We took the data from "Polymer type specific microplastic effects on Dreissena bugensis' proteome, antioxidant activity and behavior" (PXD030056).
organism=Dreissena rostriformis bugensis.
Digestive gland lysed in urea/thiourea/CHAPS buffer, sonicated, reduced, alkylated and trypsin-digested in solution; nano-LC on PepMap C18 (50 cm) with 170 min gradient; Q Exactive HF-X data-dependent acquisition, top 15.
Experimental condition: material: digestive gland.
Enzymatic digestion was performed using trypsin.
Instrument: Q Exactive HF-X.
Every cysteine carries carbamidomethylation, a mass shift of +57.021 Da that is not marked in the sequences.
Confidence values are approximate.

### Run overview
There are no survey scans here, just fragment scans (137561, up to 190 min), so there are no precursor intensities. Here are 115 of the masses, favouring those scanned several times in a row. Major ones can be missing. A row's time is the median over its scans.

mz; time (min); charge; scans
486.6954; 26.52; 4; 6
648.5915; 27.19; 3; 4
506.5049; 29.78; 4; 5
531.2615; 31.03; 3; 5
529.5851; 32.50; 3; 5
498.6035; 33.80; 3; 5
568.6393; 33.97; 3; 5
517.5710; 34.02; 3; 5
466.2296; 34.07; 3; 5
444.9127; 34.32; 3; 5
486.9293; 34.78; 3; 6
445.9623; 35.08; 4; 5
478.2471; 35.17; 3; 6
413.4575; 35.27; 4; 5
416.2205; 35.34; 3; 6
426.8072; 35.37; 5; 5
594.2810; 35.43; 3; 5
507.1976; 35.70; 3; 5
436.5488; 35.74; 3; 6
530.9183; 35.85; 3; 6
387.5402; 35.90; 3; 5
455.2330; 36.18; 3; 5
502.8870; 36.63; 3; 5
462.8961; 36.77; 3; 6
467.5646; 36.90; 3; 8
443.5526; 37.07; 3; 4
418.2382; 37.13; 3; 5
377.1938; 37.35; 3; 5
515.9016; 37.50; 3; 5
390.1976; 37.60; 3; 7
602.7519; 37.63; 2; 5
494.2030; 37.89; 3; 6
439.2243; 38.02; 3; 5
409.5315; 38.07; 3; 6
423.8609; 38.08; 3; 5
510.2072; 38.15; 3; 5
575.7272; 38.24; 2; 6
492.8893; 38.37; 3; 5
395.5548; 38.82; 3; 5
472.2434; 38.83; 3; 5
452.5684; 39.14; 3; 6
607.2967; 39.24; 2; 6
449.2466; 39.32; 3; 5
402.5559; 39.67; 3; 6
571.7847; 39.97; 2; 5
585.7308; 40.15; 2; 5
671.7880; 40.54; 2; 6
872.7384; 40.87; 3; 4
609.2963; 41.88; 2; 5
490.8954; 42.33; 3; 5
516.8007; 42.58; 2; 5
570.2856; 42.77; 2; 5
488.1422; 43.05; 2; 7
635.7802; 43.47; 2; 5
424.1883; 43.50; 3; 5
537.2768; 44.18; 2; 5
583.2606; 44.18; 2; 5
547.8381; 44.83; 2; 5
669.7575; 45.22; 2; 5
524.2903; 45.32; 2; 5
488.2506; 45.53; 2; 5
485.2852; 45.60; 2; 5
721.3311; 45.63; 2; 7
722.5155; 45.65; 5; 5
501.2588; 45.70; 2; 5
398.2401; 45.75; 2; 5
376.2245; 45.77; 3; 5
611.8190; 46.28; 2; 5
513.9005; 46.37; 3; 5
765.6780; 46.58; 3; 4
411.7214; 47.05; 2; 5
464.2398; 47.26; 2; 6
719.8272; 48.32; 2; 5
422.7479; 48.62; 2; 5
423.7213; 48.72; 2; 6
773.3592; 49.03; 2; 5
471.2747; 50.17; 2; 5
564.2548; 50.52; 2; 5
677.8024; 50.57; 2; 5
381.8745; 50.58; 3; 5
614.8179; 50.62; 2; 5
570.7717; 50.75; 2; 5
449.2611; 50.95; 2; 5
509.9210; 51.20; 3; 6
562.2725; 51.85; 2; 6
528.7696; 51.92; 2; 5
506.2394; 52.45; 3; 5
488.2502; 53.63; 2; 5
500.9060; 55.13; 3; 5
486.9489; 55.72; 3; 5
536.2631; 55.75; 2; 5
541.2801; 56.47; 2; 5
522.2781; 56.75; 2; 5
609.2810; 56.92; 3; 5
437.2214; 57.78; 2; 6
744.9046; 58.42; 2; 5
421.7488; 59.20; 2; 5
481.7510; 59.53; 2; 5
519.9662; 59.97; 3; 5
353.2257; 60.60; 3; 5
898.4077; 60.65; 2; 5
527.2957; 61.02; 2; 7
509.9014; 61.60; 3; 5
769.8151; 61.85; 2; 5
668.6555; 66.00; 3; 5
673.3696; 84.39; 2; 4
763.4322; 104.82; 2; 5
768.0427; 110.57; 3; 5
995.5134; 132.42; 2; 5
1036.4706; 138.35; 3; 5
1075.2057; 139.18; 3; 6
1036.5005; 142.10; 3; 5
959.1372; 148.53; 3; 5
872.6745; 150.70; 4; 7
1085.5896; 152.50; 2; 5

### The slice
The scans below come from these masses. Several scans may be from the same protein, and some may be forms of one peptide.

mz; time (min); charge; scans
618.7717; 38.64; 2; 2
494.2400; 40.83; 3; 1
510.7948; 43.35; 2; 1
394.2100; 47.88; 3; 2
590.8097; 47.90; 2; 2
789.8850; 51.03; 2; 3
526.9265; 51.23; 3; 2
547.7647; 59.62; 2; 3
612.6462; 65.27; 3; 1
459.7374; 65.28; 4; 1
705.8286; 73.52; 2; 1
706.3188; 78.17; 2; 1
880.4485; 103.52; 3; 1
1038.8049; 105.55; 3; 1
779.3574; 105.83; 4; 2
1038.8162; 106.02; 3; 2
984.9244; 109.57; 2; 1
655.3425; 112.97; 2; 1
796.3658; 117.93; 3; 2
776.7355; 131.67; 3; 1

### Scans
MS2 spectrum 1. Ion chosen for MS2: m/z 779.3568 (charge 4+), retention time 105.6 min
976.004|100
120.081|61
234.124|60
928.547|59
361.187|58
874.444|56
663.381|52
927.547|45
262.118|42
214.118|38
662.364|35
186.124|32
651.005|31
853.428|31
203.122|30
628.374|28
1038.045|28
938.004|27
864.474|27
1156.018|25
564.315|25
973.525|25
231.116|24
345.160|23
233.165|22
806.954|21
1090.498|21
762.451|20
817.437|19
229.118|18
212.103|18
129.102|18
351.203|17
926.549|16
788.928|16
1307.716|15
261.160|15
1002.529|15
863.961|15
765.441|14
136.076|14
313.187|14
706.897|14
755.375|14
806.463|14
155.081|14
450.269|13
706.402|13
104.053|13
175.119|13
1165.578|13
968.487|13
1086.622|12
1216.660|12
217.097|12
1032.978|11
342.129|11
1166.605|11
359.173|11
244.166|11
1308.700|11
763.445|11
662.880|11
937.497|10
Peptide: NFVMVNVMDDDEPEDAKYKPDGGYIPR (good, 90%)
Protein: Thioredoxin domain-containing protein 12 (DPMN_092830, A0A9D4L333, Dreissena polymorpha)
Annotation:
120.081 → F immonium
234.124 → a2
361.187 → b3
874.444 → y8
262.118 → b2
662.364 → y6
853.428 → y15²⁺
1156.018 → y20²⁺
345.160 → int. MVN
1090.498 → y19²⁺
1002.529 → y9
136.076 → Y immonium
313.187 → int. VNV
104.053 → M immonium
175.119 → y1
1165.578 → y10
1032.978 → y18²⁺
342.129 → int. DEP

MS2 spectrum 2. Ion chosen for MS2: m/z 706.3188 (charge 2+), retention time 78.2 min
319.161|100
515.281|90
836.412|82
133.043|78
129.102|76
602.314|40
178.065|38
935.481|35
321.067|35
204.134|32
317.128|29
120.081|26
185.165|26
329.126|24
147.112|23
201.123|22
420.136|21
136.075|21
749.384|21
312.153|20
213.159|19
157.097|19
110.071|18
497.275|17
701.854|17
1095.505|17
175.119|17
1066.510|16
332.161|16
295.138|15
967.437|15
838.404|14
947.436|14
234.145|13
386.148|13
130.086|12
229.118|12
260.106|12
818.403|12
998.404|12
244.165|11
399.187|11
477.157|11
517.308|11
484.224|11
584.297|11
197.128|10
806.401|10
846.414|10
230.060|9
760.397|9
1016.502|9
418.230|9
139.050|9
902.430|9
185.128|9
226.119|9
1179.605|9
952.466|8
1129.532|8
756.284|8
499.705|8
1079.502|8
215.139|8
Peptide: GVCCVSFSPVN(+0.98)GK (firm, 99%)
Protein: Echinoderm microtubule-associated protein-like 2 (DPMN_101980, A0A9D4LKE9, Dreissena polymorpha)
Annotation:
319.161 → y3
515.281 → y5
836.412 → y8
133.043 → C(cam) immonium
129.102 → a2
602.314 → y6
935.481 → y9
321.067 → int. CC
204.134 → y2
317.128 → b3
120.081 → F immonium
147.112 → y1
420.136 → int. VCC
749.384 → y7
312.153 → int. PVN(+0.98)
157.097 → b2
1095.505 → y10
332.161 → int. FSP
130.086 → y1-NH3
260.106 → int. VC
818.403 → y8-H2O
399.187 → int. SPVN(+0.98)
477.157 → b4
584.297 → y6-H2O
197.128 → int. PV
418.230 → y4

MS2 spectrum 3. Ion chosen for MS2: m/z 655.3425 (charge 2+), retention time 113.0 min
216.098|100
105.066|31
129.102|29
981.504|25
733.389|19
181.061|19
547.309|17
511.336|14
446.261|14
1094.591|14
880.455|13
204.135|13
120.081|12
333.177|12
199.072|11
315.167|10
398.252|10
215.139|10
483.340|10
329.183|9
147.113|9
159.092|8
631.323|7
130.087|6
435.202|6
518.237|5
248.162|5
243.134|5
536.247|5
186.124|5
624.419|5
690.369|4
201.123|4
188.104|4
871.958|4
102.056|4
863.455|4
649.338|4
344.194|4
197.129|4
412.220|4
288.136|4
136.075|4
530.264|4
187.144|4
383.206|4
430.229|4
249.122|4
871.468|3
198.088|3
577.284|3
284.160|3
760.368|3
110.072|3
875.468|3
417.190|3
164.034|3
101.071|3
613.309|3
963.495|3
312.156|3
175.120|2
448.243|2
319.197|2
Peptide: SQITFWTLEGK (firm, 99%)
Protein: Echinoderm microtubule-associated protein-like 2 (DPMN_101980, A0A9D4LKE9, Dreissena polymorpha)
Annotation:
216.098 → b2
129.102 → y1-H2O
981.504 → y8
733.389 → y6
547.309 → y5
446.261 → y4
1094.591 → y9
880.455 → y7
204.135 → y2
120.081 → F immonium
333.177 → y3
199.072 → b2-NH3
315.167 → y3-H2O
215.139 → int. IT
329.183 → b3
147.113 → y1
159.092 → W immonium
130.087 → y1-NH3
435.202 → int. TFW
243.134 → int. LE
536.247 → int. TFWT
186.124 → y2-H2O
188.104 → a2
102.056 → E immonium
197.129 → int. IT-H2O
412.220 → b4-H2O
288.136 → int. WT
530.264 → int. WTLE
187.144 → int. IT-CO
430.229 → b4
249.122 → int. TF
198.088 → b2-H2O
417.190 → int. TFW-H2O
101.071 → Q immonium
963.495 → y8-H2O
312.156 → b3-NH3

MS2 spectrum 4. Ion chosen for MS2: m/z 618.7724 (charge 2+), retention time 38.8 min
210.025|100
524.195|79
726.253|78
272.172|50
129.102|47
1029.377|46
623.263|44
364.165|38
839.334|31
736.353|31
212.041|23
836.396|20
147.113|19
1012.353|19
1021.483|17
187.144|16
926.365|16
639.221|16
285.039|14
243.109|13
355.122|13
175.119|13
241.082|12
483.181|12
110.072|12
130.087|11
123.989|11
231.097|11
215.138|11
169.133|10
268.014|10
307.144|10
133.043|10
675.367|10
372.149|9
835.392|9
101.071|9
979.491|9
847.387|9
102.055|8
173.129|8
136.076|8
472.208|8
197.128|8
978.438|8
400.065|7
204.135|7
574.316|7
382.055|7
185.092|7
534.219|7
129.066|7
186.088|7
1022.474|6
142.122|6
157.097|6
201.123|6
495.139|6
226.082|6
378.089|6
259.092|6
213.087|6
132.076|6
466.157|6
Peptide: EENQIVCCGK (firm, 99%)
Protein: Echinoderm microtubule-associated protein-like 2 (DPMN_101980, A0A9D4LKE9, Dreissena polymorpha)
Annotation:
524.195 → y4
129.102 → y1-H2O
623.263 → y5
364.165 → y3
736.353 → y6
147.113 → y1
355.122 → b3-H2O
241.082 → b2-H2O
483.181 → b4-H2O
130.087 → y1-NH3
231.097 → a2
133.043 → C(cam) immonium
372.149 → int. ENQ
101.071 → Q immonium
847.387 → y7-NH3
102.055 → a1
204.135 → y2
378.089 → int. CCG
259.092 → b2

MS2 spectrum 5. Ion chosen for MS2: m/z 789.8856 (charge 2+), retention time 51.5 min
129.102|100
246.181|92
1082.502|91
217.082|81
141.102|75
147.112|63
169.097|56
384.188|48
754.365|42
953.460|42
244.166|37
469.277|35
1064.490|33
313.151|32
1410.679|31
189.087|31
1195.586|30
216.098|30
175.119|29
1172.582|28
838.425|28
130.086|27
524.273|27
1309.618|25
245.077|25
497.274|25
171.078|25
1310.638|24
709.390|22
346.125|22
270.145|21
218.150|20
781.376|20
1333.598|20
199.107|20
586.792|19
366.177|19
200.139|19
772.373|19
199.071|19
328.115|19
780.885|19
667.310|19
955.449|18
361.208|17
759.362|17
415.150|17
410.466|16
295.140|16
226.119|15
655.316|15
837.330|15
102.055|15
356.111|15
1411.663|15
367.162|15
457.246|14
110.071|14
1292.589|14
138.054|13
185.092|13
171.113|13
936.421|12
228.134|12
Peptide: APTNIEDEGKYDVK (firm, 99%)
Protein: Echinoderm microtubule-associated protein-like 2 (DPMN_101980, A0A9D4LKE9, Dreissena polymorpha)
Annotation:
129.102 → y1-H2O
246.181 → y2
1082.502 → y9
217.082 → int. ED-CO
141.102 → a2
147.112 → y1
169.097 → b2
384.188 → b4
754.365 → y13²⁺
953.460 → y8
469.277 → a5
1064.490 → y9-H2O
313.151 → int. PTN
1410.679 → y12
1195.586 → y10
216.098 → int. TN
838.425 → y7
130.086 → y1-NH3
524.273 → y4
1309.618 → y11
245.077 → int. ED
497.274 → b5
709.390 → y6
270.145 → b3
781.376 → p-NH3²⁺
1333.598 → b12
199.107 → int. PT
366.177 → b4-H2O
200.139 → int. NI-CO
780.885 → p-H2O²⁺
361.208 → y3
295.140 → int. PTN-H2O
655.316 → y11²⁺
102.055 → E immonium
367.162 → b4-NH3
1292.589 → y11-NH3
171.113 → int. PT-CO
228.134 → int. NI

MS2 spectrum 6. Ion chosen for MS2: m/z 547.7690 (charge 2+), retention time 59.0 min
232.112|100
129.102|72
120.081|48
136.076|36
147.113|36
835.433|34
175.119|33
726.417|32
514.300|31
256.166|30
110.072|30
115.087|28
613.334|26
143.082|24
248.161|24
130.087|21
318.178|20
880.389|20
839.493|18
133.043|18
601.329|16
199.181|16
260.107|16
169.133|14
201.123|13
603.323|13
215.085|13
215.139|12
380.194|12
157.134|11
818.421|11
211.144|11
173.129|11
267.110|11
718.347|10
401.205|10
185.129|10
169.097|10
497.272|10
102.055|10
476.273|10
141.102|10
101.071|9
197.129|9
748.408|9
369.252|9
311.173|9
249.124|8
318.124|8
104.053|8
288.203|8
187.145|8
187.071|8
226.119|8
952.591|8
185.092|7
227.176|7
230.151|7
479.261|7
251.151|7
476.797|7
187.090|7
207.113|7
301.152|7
Peptide: CVSFSPVNGK (firm, 99%)
Protein: Echinoderm microtubule-associated protein-like 2 (DPMN_101980, A0A9D4LKE9, Dreissena polymorpha)
Annotation:
232.112 → a2
129.102 → y1-H2O
120.081 → F immonium
147.113 → y1
835.433 → y8
514.300 → y5
130.087 → y1-NH3
318.178 → y3
133.043 → a1
601.329 → y6
260.107 → b2
497.272 → y5-NH3
748.408 → y7
311.173 → int. PVN
301.152 → y3-NH3

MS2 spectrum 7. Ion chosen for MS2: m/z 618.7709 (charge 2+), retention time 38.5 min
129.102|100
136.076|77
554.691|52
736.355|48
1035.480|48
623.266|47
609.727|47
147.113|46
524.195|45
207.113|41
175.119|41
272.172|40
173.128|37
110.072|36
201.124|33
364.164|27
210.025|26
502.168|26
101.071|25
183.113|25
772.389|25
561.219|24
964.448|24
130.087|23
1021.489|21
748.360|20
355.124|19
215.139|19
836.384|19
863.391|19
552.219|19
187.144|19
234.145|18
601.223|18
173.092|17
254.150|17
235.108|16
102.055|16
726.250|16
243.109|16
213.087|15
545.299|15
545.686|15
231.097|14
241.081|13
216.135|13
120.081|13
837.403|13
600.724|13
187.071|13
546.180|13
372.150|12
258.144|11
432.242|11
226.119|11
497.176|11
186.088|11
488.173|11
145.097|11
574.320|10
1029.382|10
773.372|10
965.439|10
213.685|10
Same precursor as scan 4 and at about the same time. Recurring here: that scan's y1, y3, y4, y5 and y6.
Peptide: EENQIVCCGK (firm, 99%)
Protein: Echinoderm microtubule-associated protein-like 2 (DPMN_101980, A0A9D4LKE9, Dreissena polymorpha)
Annotation:
129.102 → y1-H2O
736.355 → y6
623.266 → y5
147.113 → y1
524.195 → y4
364.164 → y3
101.071 → Q immonium
130.087 → y1-NH3
355.124 → b3-H2O
102.055 → a1
231.097 → a2
241.081 → b2-H2O

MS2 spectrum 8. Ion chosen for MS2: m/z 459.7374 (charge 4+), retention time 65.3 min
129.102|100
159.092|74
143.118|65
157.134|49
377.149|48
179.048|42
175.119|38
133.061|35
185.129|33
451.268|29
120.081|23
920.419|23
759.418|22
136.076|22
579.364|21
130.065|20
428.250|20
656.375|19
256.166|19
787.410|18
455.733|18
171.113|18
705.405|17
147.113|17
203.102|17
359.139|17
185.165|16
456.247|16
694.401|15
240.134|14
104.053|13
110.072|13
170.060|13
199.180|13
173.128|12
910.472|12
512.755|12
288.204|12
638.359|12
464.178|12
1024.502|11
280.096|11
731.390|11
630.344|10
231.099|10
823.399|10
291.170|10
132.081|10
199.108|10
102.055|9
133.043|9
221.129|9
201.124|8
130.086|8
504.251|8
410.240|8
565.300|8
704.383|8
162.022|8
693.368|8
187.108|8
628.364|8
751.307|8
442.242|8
Peptide: GIKEPTWNSEDKYIR (firm, 99%)
Protein: Echinoderm microtubule-associated protein-like 2 (DPMN_101980, A0A9D4LKE9, Dreissena polymorpha)
Annotation:
159.092 → W immonium
143.118 → a2
175.119 → y1
451.268 → y3
136.076 → Y immonium
579.364 → y4
428.250 → b4
455.733 → y7²⁺
171.113 → b2
456.247 → int. KEPT
694.401 → y5
910.472 → y7
512.755 → y8²⁺
288.204 → y2
1024.502 → y8
102.055 → E immonium
504.251 → y8-NH3²⁺
410.240 → b4-H2O

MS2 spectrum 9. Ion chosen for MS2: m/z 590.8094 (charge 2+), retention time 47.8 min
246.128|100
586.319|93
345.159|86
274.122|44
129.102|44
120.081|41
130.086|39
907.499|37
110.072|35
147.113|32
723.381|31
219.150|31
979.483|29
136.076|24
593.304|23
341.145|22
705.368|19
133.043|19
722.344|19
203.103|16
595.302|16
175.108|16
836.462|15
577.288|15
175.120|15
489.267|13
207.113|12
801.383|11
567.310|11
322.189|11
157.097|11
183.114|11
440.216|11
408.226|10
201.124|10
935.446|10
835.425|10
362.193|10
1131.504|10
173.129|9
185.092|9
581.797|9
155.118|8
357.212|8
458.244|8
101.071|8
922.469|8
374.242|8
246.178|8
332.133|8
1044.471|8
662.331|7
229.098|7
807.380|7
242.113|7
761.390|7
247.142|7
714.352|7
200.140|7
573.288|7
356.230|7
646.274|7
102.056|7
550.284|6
Peptide: CLAIHPDQVK (firm, 99%)
Protein: Echinoderm microtubule-associated protein-like 2 (DPMN_101980, A0A9D4LKE9, Dreissena polymorpha)
Annotation:
246.128 → a2
586.319 → y5
345.159 → b3
274.122 → b2
129.102 → y1-H2O
130.086 → y1-NH3
907.499 → y8
110.072 → H immonium
147.113 → y1
723.381 → y6
341.145 → int. PDQ
705.368 → y6-H2O
133.043 → a1
595.302 → b5
836.462 → y7
577.288 → b5-H2O
489.267 → y4
567.310 → a5
322.189 → int. AIH
440.216 → int. PDQV
935.446 → b8
362.193 → y6²⁺
357.212 → y3-NH3
458.244 → b4
101.071 → Q immonium
374.242 → y3
246.178 → y2
807.380 → b7
356.230 → y3-H2O

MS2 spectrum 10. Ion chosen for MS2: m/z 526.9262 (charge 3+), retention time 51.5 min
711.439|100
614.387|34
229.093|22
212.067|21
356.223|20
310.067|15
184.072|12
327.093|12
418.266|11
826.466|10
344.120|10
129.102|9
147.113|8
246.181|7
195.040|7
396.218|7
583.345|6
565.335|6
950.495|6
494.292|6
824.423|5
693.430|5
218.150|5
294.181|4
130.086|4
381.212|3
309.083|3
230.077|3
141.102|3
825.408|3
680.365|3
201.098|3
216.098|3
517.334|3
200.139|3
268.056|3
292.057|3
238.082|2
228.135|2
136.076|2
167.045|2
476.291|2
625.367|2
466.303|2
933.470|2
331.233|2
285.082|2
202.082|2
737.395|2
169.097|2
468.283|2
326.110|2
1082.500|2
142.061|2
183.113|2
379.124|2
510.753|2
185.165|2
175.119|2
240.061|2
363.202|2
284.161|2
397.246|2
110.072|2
The same neutral mass as scan 5, in a different charge state and at about the same time. Recurring here: that scan's b2, y1, y2 and y9.
Peptide: APTNIEDEGKYDVK (fair, 65%)
Protein: Echinoderm microtubule-associated protein-like 2 (DPMN_101980, A0A9D4LKE9, Dreissena polymorpha), if the peptide is right
Annotation:
129.102 → y1-H2O
147.113 → y1
246.181 → y2
130.086 → y1-NH3
141.102 → a2
136.076 → Y immonium
169.097 → b2
1082.500 → y9

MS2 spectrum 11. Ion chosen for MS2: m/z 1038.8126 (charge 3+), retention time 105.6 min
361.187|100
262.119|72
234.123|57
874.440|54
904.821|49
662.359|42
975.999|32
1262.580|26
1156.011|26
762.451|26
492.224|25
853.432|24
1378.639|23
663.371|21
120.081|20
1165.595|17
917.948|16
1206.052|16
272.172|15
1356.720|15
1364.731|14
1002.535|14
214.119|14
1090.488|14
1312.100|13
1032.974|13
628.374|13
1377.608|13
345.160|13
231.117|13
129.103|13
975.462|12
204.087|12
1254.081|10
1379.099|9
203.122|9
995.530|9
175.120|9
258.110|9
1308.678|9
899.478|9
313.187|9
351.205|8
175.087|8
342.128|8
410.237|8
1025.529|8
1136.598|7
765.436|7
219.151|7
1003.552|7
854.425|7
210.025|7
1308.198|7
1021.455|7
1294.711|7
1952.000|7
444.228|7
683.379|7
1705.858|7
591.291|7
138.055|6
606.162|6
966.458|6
The same neutral mass as scan 1, at another charge and at about the same time. The peaks in common include that scan's y6, y8, y9, y10, y15²⁺, y18²⁺, y19²⁺ and y20²⁺.
Peptide: NFVMVNVMDDDEPEDAKYKPDGGYIPR (firm, 99%)
Protein: Thioredoxin domain-containing protein 12 (DPMN_092830, A0A9D4L333, Dreissena polymorpha)
Annotation:
361.187 → b3
262.119 → b2
234.123 → a2
874.440 → y8
662.359 → y6
1262.580 → y22²⁺
1156.011 → y20²⁺
492.224 → b4
853.432 → y15²⁺
120.081 → F immonium
1165.595 → y10
917.948 → y16²⁺
272.172 → y2
1364.731 → y12
1002.535 → y9
214.119 → int. VN
1090.488 → y19²⁺
1312.100 → y23²⁺
1032.974 → y18²⁺
1377.608 → y24²⁺
345.160 → int. MVN
231.117 → int. VM
975.462 → y17²⁺
203.122 → int. VM-CO
175.120 → y1
313.187 → int. VNV
342.128 → int. DEP
444.228 → int. VMVN
1705.858 → y15
591.291 → b5
966.458 → y17-H2O²⁺

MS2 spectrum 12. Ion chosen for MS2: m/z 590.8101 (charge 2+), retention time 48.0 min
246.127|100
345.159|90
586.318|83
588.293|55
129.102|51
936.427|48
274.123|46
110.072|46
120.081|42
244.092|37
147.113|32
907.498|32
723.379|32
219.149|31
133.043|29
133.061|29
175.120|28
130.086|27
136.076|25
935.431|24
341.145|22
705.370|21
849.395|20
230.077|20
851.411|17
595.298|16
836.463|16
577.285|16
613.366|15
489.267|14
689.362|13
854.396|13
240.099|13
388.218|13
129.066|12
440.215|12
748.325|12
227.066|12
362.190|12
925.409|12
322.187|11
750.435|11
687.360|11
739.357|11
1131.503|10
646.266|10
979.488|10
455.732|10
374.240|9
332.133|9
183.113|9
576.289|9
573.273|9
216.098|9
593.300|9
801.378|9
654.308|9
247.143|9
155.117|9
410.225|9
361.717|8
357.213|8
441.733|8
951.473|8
Same precursor as scan 9 and at about the same time. The peaks in common include scan 9's y1, y3, y4, y5, y6, y6²⁺, y7 and y8.
Peptide: CLAIHPDQVK (firm, 99%)
Protein: Echinoderm microtubule-associated protein-like 2 (DPMN_101980, A0A9D4LKE9, Dreissena polymorpha)
Annotation:
246.127 → a2
345.159 → b3
586.318 → y5
129.102 → y1-H2O
274.123 → b2
110.072 → H immonium
244.092 → int. DQ
147.113 → y1
907.498 → y8
723.379 → y6
133.043 → a1
130.086 → y1-NH3
341.145 → int. PDQ
705.370 → y6-H2O
595.298 → b5
836.463 → y7
489.267 → y4
440.215 → int. PDQV
362.190 → y6²⁺
322.187 → int. AIH
374.240 → y3
216.098 → int. DQ-CO
410.225 → y7-NH3²⁺
357.213 → y3-NH3

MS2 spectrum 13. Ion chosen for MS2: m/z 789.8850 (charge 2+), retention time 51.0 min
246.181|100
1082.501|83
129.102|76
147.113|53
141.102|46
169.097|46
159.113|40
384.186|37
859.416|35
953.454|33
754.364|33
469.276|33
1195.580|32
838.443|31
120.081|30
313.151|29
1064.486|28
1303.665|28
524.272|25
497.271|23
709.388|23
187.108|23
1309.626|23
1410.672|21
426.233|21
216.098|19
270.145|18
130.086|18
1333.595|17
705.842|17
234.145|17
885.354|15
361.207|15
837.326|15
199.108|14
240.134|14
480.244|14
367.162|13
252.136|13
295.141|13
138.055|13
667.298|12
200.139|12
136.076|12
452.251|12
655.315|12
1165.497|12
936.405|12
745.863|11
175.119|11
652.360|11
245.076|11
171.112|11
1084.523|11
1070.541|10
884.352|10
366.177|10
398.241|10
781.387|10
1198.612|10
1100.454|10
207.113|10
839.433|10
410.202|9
Same precursor as scan 5. The peaks in common include that scan's y7, y8, y9, y10, y11, y11²⁺, y12 and y13²⁺.
Peptide: APTNIEDEGKYDVK (firm, 99%)
Protein: Echinoderm microtubule-associated protein-like 2 (DPMN_101980, A0A9D4LKE9, Dreissena polymorpha)
Annotation:
246.181 → y2
1082.501 → y9
129.102 → y1-H2O
147.113 → y1
141.102 → a2
169.097 → b2
384.186 → b4
953.454 → y8
754.364 → y13²⁺
469.276 → a5
1195.580 → y10
838.443 → y7
313.151 → int. PTN
1064.486 → y9-H2O
524.272 → y4
497.271 → b5
709.388 → y6
1309.626 → y11
1410.672 → y12
426.233 → int. PTNI
216.098 → int. TN
270.145 → b3
130.086 → y1-NH3
1333.595 → b12
705.842 → y12²⁺
361.207 → y3
199.108 → int. PT
480.244 → b5-NH3
367.162 → b4-NH3
252.136 → b3-H2O
295.141 → int. PTN-H2O
667.298 → b12²⁺
136.076 → Y immonium
655.315 → y11²⁺
745.863 → y13-NH3²⁺
652.360 → y5
245.076 → int. ED
171.112 → int. PT-CO
366.177 → b4-H2O

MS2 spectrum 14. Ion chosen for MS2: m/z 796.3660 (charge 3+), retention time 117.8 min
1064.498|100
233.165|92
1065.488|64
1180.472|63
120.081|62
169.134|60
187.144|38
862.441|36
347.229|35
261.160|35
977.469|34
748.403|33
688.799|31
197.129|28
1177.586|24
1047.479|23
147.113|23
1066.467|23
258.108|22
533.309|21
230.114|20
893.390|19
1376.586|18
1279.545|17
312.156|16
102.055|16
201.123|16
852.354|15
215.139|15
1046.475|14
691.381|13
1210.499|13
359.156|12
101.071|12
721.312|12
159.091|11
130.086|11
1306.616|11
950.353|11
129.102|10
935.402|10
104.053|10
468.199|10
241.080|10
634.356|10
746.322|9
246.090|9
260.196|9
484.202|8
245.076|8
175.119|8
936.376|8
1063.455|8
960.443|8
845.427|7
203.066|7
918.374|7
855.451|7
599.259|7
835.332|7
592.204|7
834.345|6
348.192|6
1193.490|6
Peptide: no reliable match

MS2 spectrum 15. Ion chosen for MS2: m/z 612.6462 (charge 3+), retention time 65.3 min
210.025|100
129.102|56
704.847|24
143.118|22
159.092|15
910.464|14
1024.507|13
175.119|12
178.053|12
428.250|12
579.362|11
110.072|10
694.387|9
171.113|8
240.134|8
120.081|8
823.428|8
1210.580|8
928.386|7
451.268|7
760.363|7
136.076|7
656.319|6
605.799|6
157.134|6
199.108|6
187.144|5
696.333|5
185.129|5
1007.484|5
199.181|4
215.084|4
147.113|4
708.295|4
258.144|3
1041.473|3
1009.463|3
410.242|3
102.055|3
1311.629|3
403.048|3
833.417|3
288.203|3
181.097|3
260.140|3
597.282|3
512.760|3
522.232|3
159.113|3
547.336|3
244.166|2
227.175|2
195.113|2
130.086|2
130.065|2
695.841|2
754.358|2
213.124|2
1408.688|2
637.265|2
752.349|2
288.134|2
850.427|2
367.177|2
The same neutral mass as scan 8, at another charge and at about the same time. Shared peaks include that scan's y1, y2, y3, y4, y5, y7, y8 and y8²⁺.
Peptide: GIKEPTWNSEDKYIR (firm, 99%)
Protein: Echinoderm microtubule-associated protein-like 2 (DPMN_101980, A0A9D4LKE9, Dreissena polymorpha)
Annotation:
704.847 → y11²⁺
143.118 → a2
159.092 → W immonium
910.464 → y7
1024.507 → y8
175.119 → y1
428.250 → b4
579.362 → y4
694.387 → y5
171.113 → b2
240.134 → int. KE-H2O
823.428 → y6
1210.580 → y9
451.268 → y3
760.363 → y12-H2O²⁺
136.076 → Y immonium
656.319 → y10²⁺
605.799 → y9²⁺
199.108 → int. PT
696.333 → y11-NH3²⁺
1007.484 → y8-NH3
258.144 → int. KE
410.242 → b4-H2O
102.055 → E immonium
1311.629 → y10
833.417 → y13²⁺
288.203 → y2
181.097 → int. PT-H2O
260.140 → int. TW-CO
597.282 → y9-NH3²⁺
512.760 → y8²⁺
695.841 → y11-H2O²⁺
1408.688 → y11
288.134 → int. TW

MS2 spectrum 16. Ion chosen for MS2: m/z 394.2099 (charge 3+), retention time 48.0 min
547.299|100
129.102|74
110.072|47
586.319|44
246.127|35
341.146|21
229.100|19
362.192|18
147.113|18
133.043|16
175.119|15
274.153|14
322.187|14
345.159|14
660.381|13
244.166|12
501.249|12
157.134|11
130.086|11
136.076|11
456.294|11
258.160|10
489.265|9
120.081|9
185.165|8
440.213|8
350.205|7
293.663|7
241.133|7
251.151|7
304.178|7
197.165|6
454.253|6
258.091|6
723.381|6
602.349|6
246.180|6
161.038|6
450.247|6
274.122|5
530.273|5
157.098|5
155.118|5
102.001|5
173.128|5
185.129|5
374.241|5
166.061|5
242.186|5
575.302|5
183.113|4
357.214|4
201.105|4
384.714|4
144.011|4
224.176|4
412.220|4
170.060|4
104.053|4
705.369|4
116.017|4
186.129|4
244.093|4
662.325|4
The same neutral mass as scan 12, in a different charge state and at about the same time. Shared peaks include that scan's b2, b3, y1, y3, y4, y5, y6 and y6²⁺.
Peptide: CLAIHPDQVK (firm, 99%)
Protein: Echinoderm microtubule-associated protein-like 2 (DPMN_101980, A0A9D4LKE9, Dreissena polymorpha)
Annotation:
129.102 → y1-H2O
110.072 → H immonium
586.319 → y5
246.127 → a2
341.146 → int. PDQ
362.192 → y6²⁺
147.113 → y1
133.043 → a1
322.187 → int. AIH
345.159 → b3
130.086 → y1-NH3
489.265 → y4
440.213 → int. PDQV
293.663 → y5²⁺
454.253 → y8²⁺
723.381 → y6
246.180 → y2
274.122 → b2
374.241 → y3
357.214 → y3-NH3
705.369 → y6-H2O

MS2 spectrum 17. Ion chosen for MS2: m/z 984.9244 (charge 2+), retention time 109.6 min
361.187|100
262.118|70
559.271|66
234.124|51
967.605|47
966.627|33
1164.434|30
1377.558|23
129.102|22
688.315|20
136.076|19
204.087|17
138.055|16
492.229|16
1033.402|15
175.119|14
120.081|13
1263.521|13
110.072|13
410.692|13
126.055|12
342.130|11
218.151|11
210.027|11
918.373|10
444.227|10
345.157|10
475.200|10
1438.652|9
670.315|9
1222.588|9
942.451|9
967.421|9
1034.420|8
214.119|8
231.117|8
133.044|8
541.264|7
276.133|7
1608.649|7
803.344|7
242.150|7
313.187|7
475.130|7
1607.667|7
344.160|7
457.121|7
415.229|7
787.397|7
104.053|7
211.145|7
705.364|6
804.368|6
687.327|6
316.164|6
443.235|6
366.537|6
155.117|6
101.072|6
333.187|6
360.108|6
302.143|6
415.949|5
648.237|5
Peptide: NFVMVNVMDDDEPEDAK picked at isotope +1 (firm, 99%)
Protein: Thioredoxin domain-containing protein 12 (DPMN_092830, A0A9D4L333, Dreissena polymorpha)
Annotation:
361.187 → b3
262.118 → b2
559.271 → y5
234.124 → a2
1164.434 → y10
1377.558 → y12
129.102 → y1-H2O
688.315 → y6
492.229 → b4
1033.402 → y9
120.081 → F immonium
1263.521 → y11
342.130 → int. DEP
218.151 → y2
918.373 → y8
444.227 → int. VMVN
475.200 → b4-NH3
670.315 → y6-H2O
214.119 → int. VN
231.117 → int. VM
541.264 → y5-H2O
803.344 → y7
313.187 → int. VNV
475.130 → int. DDDE
1607.667 → y14
344.160 → b3-NH3
104.053 → M immonium
687.327 → b6-H2O
333.187 → a3

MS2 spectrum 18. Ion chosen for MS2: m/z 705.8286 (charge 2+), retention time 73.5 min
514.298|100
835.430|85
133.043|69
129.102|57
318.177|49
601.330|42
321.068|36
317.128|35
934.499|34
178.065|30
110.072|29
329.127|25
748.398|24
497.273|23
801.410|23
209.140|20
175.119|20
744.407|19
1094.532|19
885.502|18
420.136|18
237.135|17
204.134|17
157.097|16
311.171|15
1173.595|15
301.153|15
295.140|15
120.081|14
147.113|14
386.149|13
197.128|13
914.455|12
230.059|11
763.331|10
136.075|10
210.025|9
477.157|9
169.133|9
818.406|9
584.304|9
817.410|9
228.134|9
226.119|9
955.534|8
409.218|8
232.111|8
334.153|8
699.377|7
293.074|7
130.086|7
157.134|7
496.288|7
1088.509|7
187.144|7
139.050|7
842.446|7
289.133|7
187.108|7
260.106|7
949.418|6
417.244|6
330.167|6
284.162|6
Compared with scan 2, this peptide measures about 0.98 Da lighter. The peaks in common include that scan's b2, b3, b4, y1 and y2. Shifted by that mass: scan 2's y3 to 318.177, y4 to 417.244, y5 to 514.298, y6 to 601.330, y7 to 748.398.
Peptide: GVCCVSFSPVNGK (firm, 99%)
Protein: Echinoderm microtubule-associated protein-like 2 (DPMN_101980, A0A9D4LKE9, Dreissena polymorpha)
Annotation:
514.298 → y5
835.430 → y8
133.043 → C(cam) immonium
129.102 → a2
318.177 → y3
601.330 → y6
321.068 → int. CC
317.128 → b3
934.499 → y9
748.398 → y7
497.273 → y5-NH3
1094.532 → y10
420.136 → int. VCC
204.134 → y2
157.097 → b2
311.171 → int. PVN
301.153 → y3-NH3
120.081 → F immonium
147.113 → y1
197.128 → int. PV
477.157 → b4
169.133 → int. PV-CO
818.406 → y8-NH3
584.304 → y6-NH3
409.218 → y8-H2O²⁺
232.111 → int. VC-CO
293.074 → int. CC-CO
130.086 → y1-NH3
289.133 → a3
187.108 → y2-NH3
260.106 → int. VC
417.244 → y4
284.162 → int. SPV

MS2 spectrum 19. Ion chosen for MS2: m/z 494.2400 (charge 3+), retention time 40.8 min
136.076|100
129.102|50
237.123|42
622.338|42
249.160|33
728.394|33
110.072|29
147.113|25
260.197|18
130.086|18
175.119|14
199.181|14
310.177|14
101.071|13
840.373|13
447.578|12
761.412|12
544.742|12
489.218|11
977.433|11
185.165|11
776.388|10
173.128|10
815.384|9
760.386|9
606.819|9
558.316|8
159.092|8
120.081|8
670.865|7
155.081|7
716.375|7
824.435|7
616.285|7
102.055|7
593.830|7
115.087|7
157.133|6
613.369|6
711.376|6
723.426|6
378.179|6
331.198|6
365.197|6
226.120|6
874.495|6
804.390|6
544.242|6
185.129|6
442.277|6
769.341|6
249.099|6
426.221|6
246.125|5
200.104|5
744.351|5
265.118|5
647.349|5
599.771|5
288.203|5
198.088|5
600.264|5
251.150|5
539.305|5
Peptide: YIVQHADNTEYK (good, 90%)
Protein: Uncharacterized protein (DPMN_136702, A0A9D4G3B6, Dreissena polymorpha)
Annotation:
136.076 → Y immonium
129.102 → y1-H2O
249.160 → a2
110.072 → H immonium
147.113 → y1
130.086 → y1-NH3
310.177 → y2
101.071 → Q immonium
840.373 → y7
489.218 → y8²⁺
977.433 → y8
102.055 → E immonium
544.242 → y9-H2O²⁺
769.341 → y6

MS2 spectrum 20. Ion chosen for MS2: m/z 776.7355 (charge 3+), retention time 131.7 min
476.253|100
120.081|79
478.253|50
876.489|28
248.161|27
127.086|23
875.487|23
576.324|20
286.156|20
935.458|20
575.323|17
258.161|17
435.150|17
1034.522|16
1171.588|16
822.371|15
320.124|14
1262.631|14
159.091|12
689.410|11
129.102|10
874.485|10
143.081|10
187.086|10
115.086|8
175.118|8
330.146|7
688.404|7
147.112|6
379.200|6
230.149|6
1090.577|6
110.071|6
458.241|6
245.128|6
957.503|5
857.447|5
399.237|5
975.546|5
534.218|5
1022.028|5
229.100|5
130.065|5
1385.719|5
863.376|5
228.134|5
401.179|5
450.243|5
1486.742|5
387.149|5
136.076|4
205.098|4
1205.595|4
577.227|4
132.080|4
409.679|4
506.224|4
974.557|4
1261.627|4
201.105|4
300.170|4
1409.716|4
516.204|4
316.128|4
Peptide: VWESINLTTLHVIGEGEFQR (firm, 99%)
Protein: a variant or close relative of Echinoderm microtubule-associated protein-like 2 (DPMN_101980, A0A9D4LKE9, Dreissena polymorpha)
Annotation:
120.081 → F immonium
286.156 → b2
935.458 → y8
258.161 → a2
1034.522 → y9
1171.588 → y10
822.371 → y7
159.091 → W immonium
175.118 → y1
110.071 → H immonium
957.503 → y17²⁺
857.447 → y15²⁺
1022.028 → y18²⁺
1385.719 → y12
450.243 → y3
1486.742 → y13

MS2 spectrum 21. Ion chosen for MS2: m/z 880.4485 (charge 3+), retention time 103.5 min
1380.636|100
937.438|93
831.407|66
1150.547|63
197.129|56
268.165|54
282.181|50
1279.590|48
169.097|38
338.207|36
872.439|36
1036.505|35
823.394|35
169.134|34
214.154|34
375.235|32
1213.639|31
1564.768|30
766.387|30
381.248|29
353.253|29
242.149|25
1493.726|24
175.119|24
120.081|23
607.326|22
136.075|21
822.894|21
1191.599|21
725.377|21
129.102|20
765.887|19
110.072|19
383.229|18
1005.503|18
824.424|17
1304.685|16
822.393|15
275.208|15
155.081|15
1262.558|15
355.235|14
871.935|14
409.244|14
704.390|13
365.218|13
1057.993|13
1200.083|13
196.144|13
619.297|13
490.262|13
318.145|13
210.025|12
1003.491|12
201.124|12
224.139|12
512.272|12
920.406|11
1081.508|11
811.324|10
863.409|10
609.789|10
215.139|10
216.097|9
Peptide: unidentified

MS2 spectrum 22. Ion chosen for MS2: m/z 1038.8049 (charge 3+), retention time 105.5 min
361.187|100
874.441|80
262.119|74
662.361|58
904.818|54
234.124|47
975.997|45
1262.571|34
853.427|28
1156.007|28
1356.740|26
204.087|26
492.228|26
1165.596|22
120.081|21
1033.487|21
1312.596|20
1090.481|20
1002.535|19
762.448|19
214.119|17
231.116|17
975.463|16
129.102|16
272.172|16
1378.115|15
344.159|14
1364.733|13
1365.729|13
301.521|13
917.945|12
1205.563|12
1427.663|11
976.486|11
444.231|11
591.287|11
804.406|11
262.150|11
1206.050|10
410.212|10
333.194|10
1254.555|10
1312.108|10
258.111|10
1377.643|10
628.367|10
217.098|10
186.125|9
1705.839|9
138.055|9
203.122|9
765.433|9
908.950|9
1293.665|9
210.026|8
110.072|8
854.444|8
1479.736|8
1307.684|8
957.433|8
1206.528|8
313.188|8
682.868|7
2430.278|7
The same neutral mass as scan 1, at another charge and at about the same time. Shared peaks include that scan's b3, y6, y8, y9, y10, y15²⁺, y19²⁺ and y20²⁺.
Peptide: NFVMVNVMDDDEPEDAKYKPDGGYIPR (firm, 99%)
Protein: Thioredoxin domain-containing protein 12 (DPMN_092830, A0A9D4L333, Dreissena polymorpha)
Annotation:
361.187 → b3
874.441 → y8
262.119 → b2
662.361 → y6
234.124 → a2
1262.571 → y22²⁺
853.427 → y15²⁺
1156.007 → y20²⁺
492.228 → b4
1165.596 → y10
120.081 → F immonium
1090.481 → y19²⁺
1002.535 → y9
214.119 → int. VN
231.116 → int. VM
975.463 → y17²⁺
272.172 → y2
344.159 → b3-NH3
1364.733 → y12
1365.729 → y12+i
917.945 → y16²⁺
1205.563 → y21²⁺
591.287 → b5
804.406 → b7
333.194 → a3
1312.108 → y23²⁺
1377.643 → y24²⁺
186.125 → int. VN-CO
1705.839 → y15
203.122 → int. VM-CO
908.950 → y16-H2O²⁺
1479.736 → y13
313.188 → int. VNV
682.868 → y12²⁺

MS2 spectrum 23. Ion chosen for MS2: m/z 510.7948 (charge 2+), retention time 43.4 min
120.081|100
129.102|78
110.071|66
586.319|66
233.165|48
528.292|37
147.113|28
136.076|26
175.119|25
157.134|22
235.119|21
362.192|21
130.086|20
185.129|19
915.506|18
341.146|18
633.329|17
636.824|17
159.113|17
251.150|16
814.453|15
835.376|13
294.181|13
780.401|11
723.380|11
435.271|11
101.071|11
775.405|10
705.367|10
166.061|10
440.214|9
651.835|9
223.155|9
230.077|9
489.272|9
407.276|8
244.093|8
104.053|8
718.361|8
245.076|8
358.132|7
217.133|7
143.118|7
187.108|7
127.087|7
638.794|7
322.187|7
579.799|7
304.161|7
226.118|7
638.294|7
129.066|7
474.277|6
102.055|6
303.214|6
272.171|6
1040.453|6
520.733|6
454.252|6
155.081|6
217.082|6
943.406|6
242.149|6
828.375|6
Against scan 9, the neutral mass is about 160.03 Da lighter. The peaks in common include scan 9's y1, y4, y5, y6 and y6²⁺. Shifted by that mass: scan 9's b3 to 185.129 (b2 here), b5 to 435.271 (b4 here), b8 to 775.405 (b7 here).
Peptide: LAIHPDQVK (firm, 99%)
Protein: Echinoderm microtubule-associated protein-like 2 (DPMN_101980, A0A9D4LKE9, Dreissena polymorpha)
Annotation:
129.102 → y1-H2O
110.071 → H immonium
586.319 → y5
147.113 → y1
157.134 → a2
362.192 → y6²⁺
130.086 → y1-NH3
185.129 → b2
341.146 → int. PDQ
723.380 → y6
435.271 → b4
101.071 → Q immonium
775.405 → b7
705.367 → y6-H2O
440.214 → int. PDQV
489.272 → y4
407.276 → a4
322.187 → int. AIH
454.252 → y8²⁺

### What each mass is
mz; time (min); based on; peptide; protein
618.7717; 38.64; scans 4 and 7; EENQIVCCGK; Echinoderm microtubule-associated protein-like 2 (A0A9D4LKE9)
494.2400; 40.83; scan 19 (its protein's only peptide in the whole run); YIVQHADNTEYK; Uncharacterized protein (A0A9D4G3B6) (rests on one peptide)
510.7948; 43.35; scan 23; LAIHPDQVK; Echinoderm microtubule-associated protein-like 2 (A0A9D4LKE9)
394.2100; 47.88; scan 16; CLAIHPDQVK; Echinoderm microtubule-associated protein-like 2 (A0A9D4LKE9)
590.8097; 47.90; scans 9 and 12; CLAIHPDQVK; Echinoderm microtubule-associated protein-like 2 (A0A9D4LKE9)
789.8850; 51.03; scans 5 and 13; APTNIEDEGKYDVK; Echinoderm microtubule-associated protein-like 2 (A0A9D4LKE9)
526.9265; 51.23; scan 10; APTNIEDEGKYDVK (uncertain); Echinoderm microtubule-associated protein-like 2 (A0A9D4LKE9), if the peptide is right
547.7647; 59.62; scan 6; CVSFSPVNGK; Echinoderm microtubule-associated protein-like 2 (A0A9D4LKE9)
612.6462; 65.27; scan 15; GIKEPTWNSEDKYIR; Echinoderm microtubule-associated protein-like 2 (A0A9D4LKE9)
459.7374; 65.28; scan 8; GIKEPTWNSEDKYIR; Echinoderm microtubule-associated protein-like 2 (A0A9D4LKE9)
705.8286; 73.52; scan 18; GVCCVSFSPVNGK; Echinoderm microtubule-associated protein-like 2 (A0A9D4LKE9)
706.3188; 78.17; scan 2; GVCCVSFSPVN(+0.98)GK; Echinoderm microtubule-associated protein-like 2 (A0A9D4LKE9)
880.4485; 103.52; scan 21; unknown; -
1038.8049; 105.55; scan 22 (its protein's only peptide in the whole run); NFVMVNVMDDDEPEDAKYKPDGGYIPR; Thioredoxin domain-containing protein 12 (A0A9D4L333) (rests on one peptide)
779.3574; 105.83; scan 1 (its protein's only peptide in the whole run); NFVMVNVMDDDEPEDAKYKPDGGYIPR; Thioredoxin domain-containing protein 12 (A0A9D4L333) (rests on one peptide)
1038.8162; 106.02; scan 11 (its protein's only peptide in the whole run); NFVMVNVMDDDEPEDAKYKPDGGYIPR; Thioredoxin domain-containing protein 12 (A0A9D4L333) (rests on one peptide)
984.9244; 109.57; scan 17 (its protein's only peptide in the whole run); NFVMVNVMDDDEPEDAK picked at isotope +1; Thioredoxin domain-containing protein 12 (A0A9D4L333) (rests on one peptide)
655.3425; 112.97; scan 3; SQITFWTLEGK; Echinoderm microtubule-associated protein-like 2 (A0A9D4LKE9)
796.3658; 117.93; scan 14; unknown; -
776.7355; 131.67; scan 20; VWESINLTTLHVIGEGEFQR; a variant or close relative of Echinoderm microtubule-associated protein-like 2 (A0A9D4LKE9)

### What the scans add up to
- Scans 1, 11, 17 and 22: 2 peptides of Thioredoxin domain-containing protein 12 (DPMN_092830, A0A9D4L333, Dreissena polymorpha). These scans cover residues 81-107 of its 161 residues.
- Scans 2, 3, 4, 5, 6, 7, 8, 9, 12, 13, 15, 16, 18, 20 and 23: 9 peptides of Echinoderm microtubule-associated protein-like 2 (DPMN_101980, A0A9D4LKE9, Dreissena polymorpha) or of its close relatives. Scan 10 may belong here too.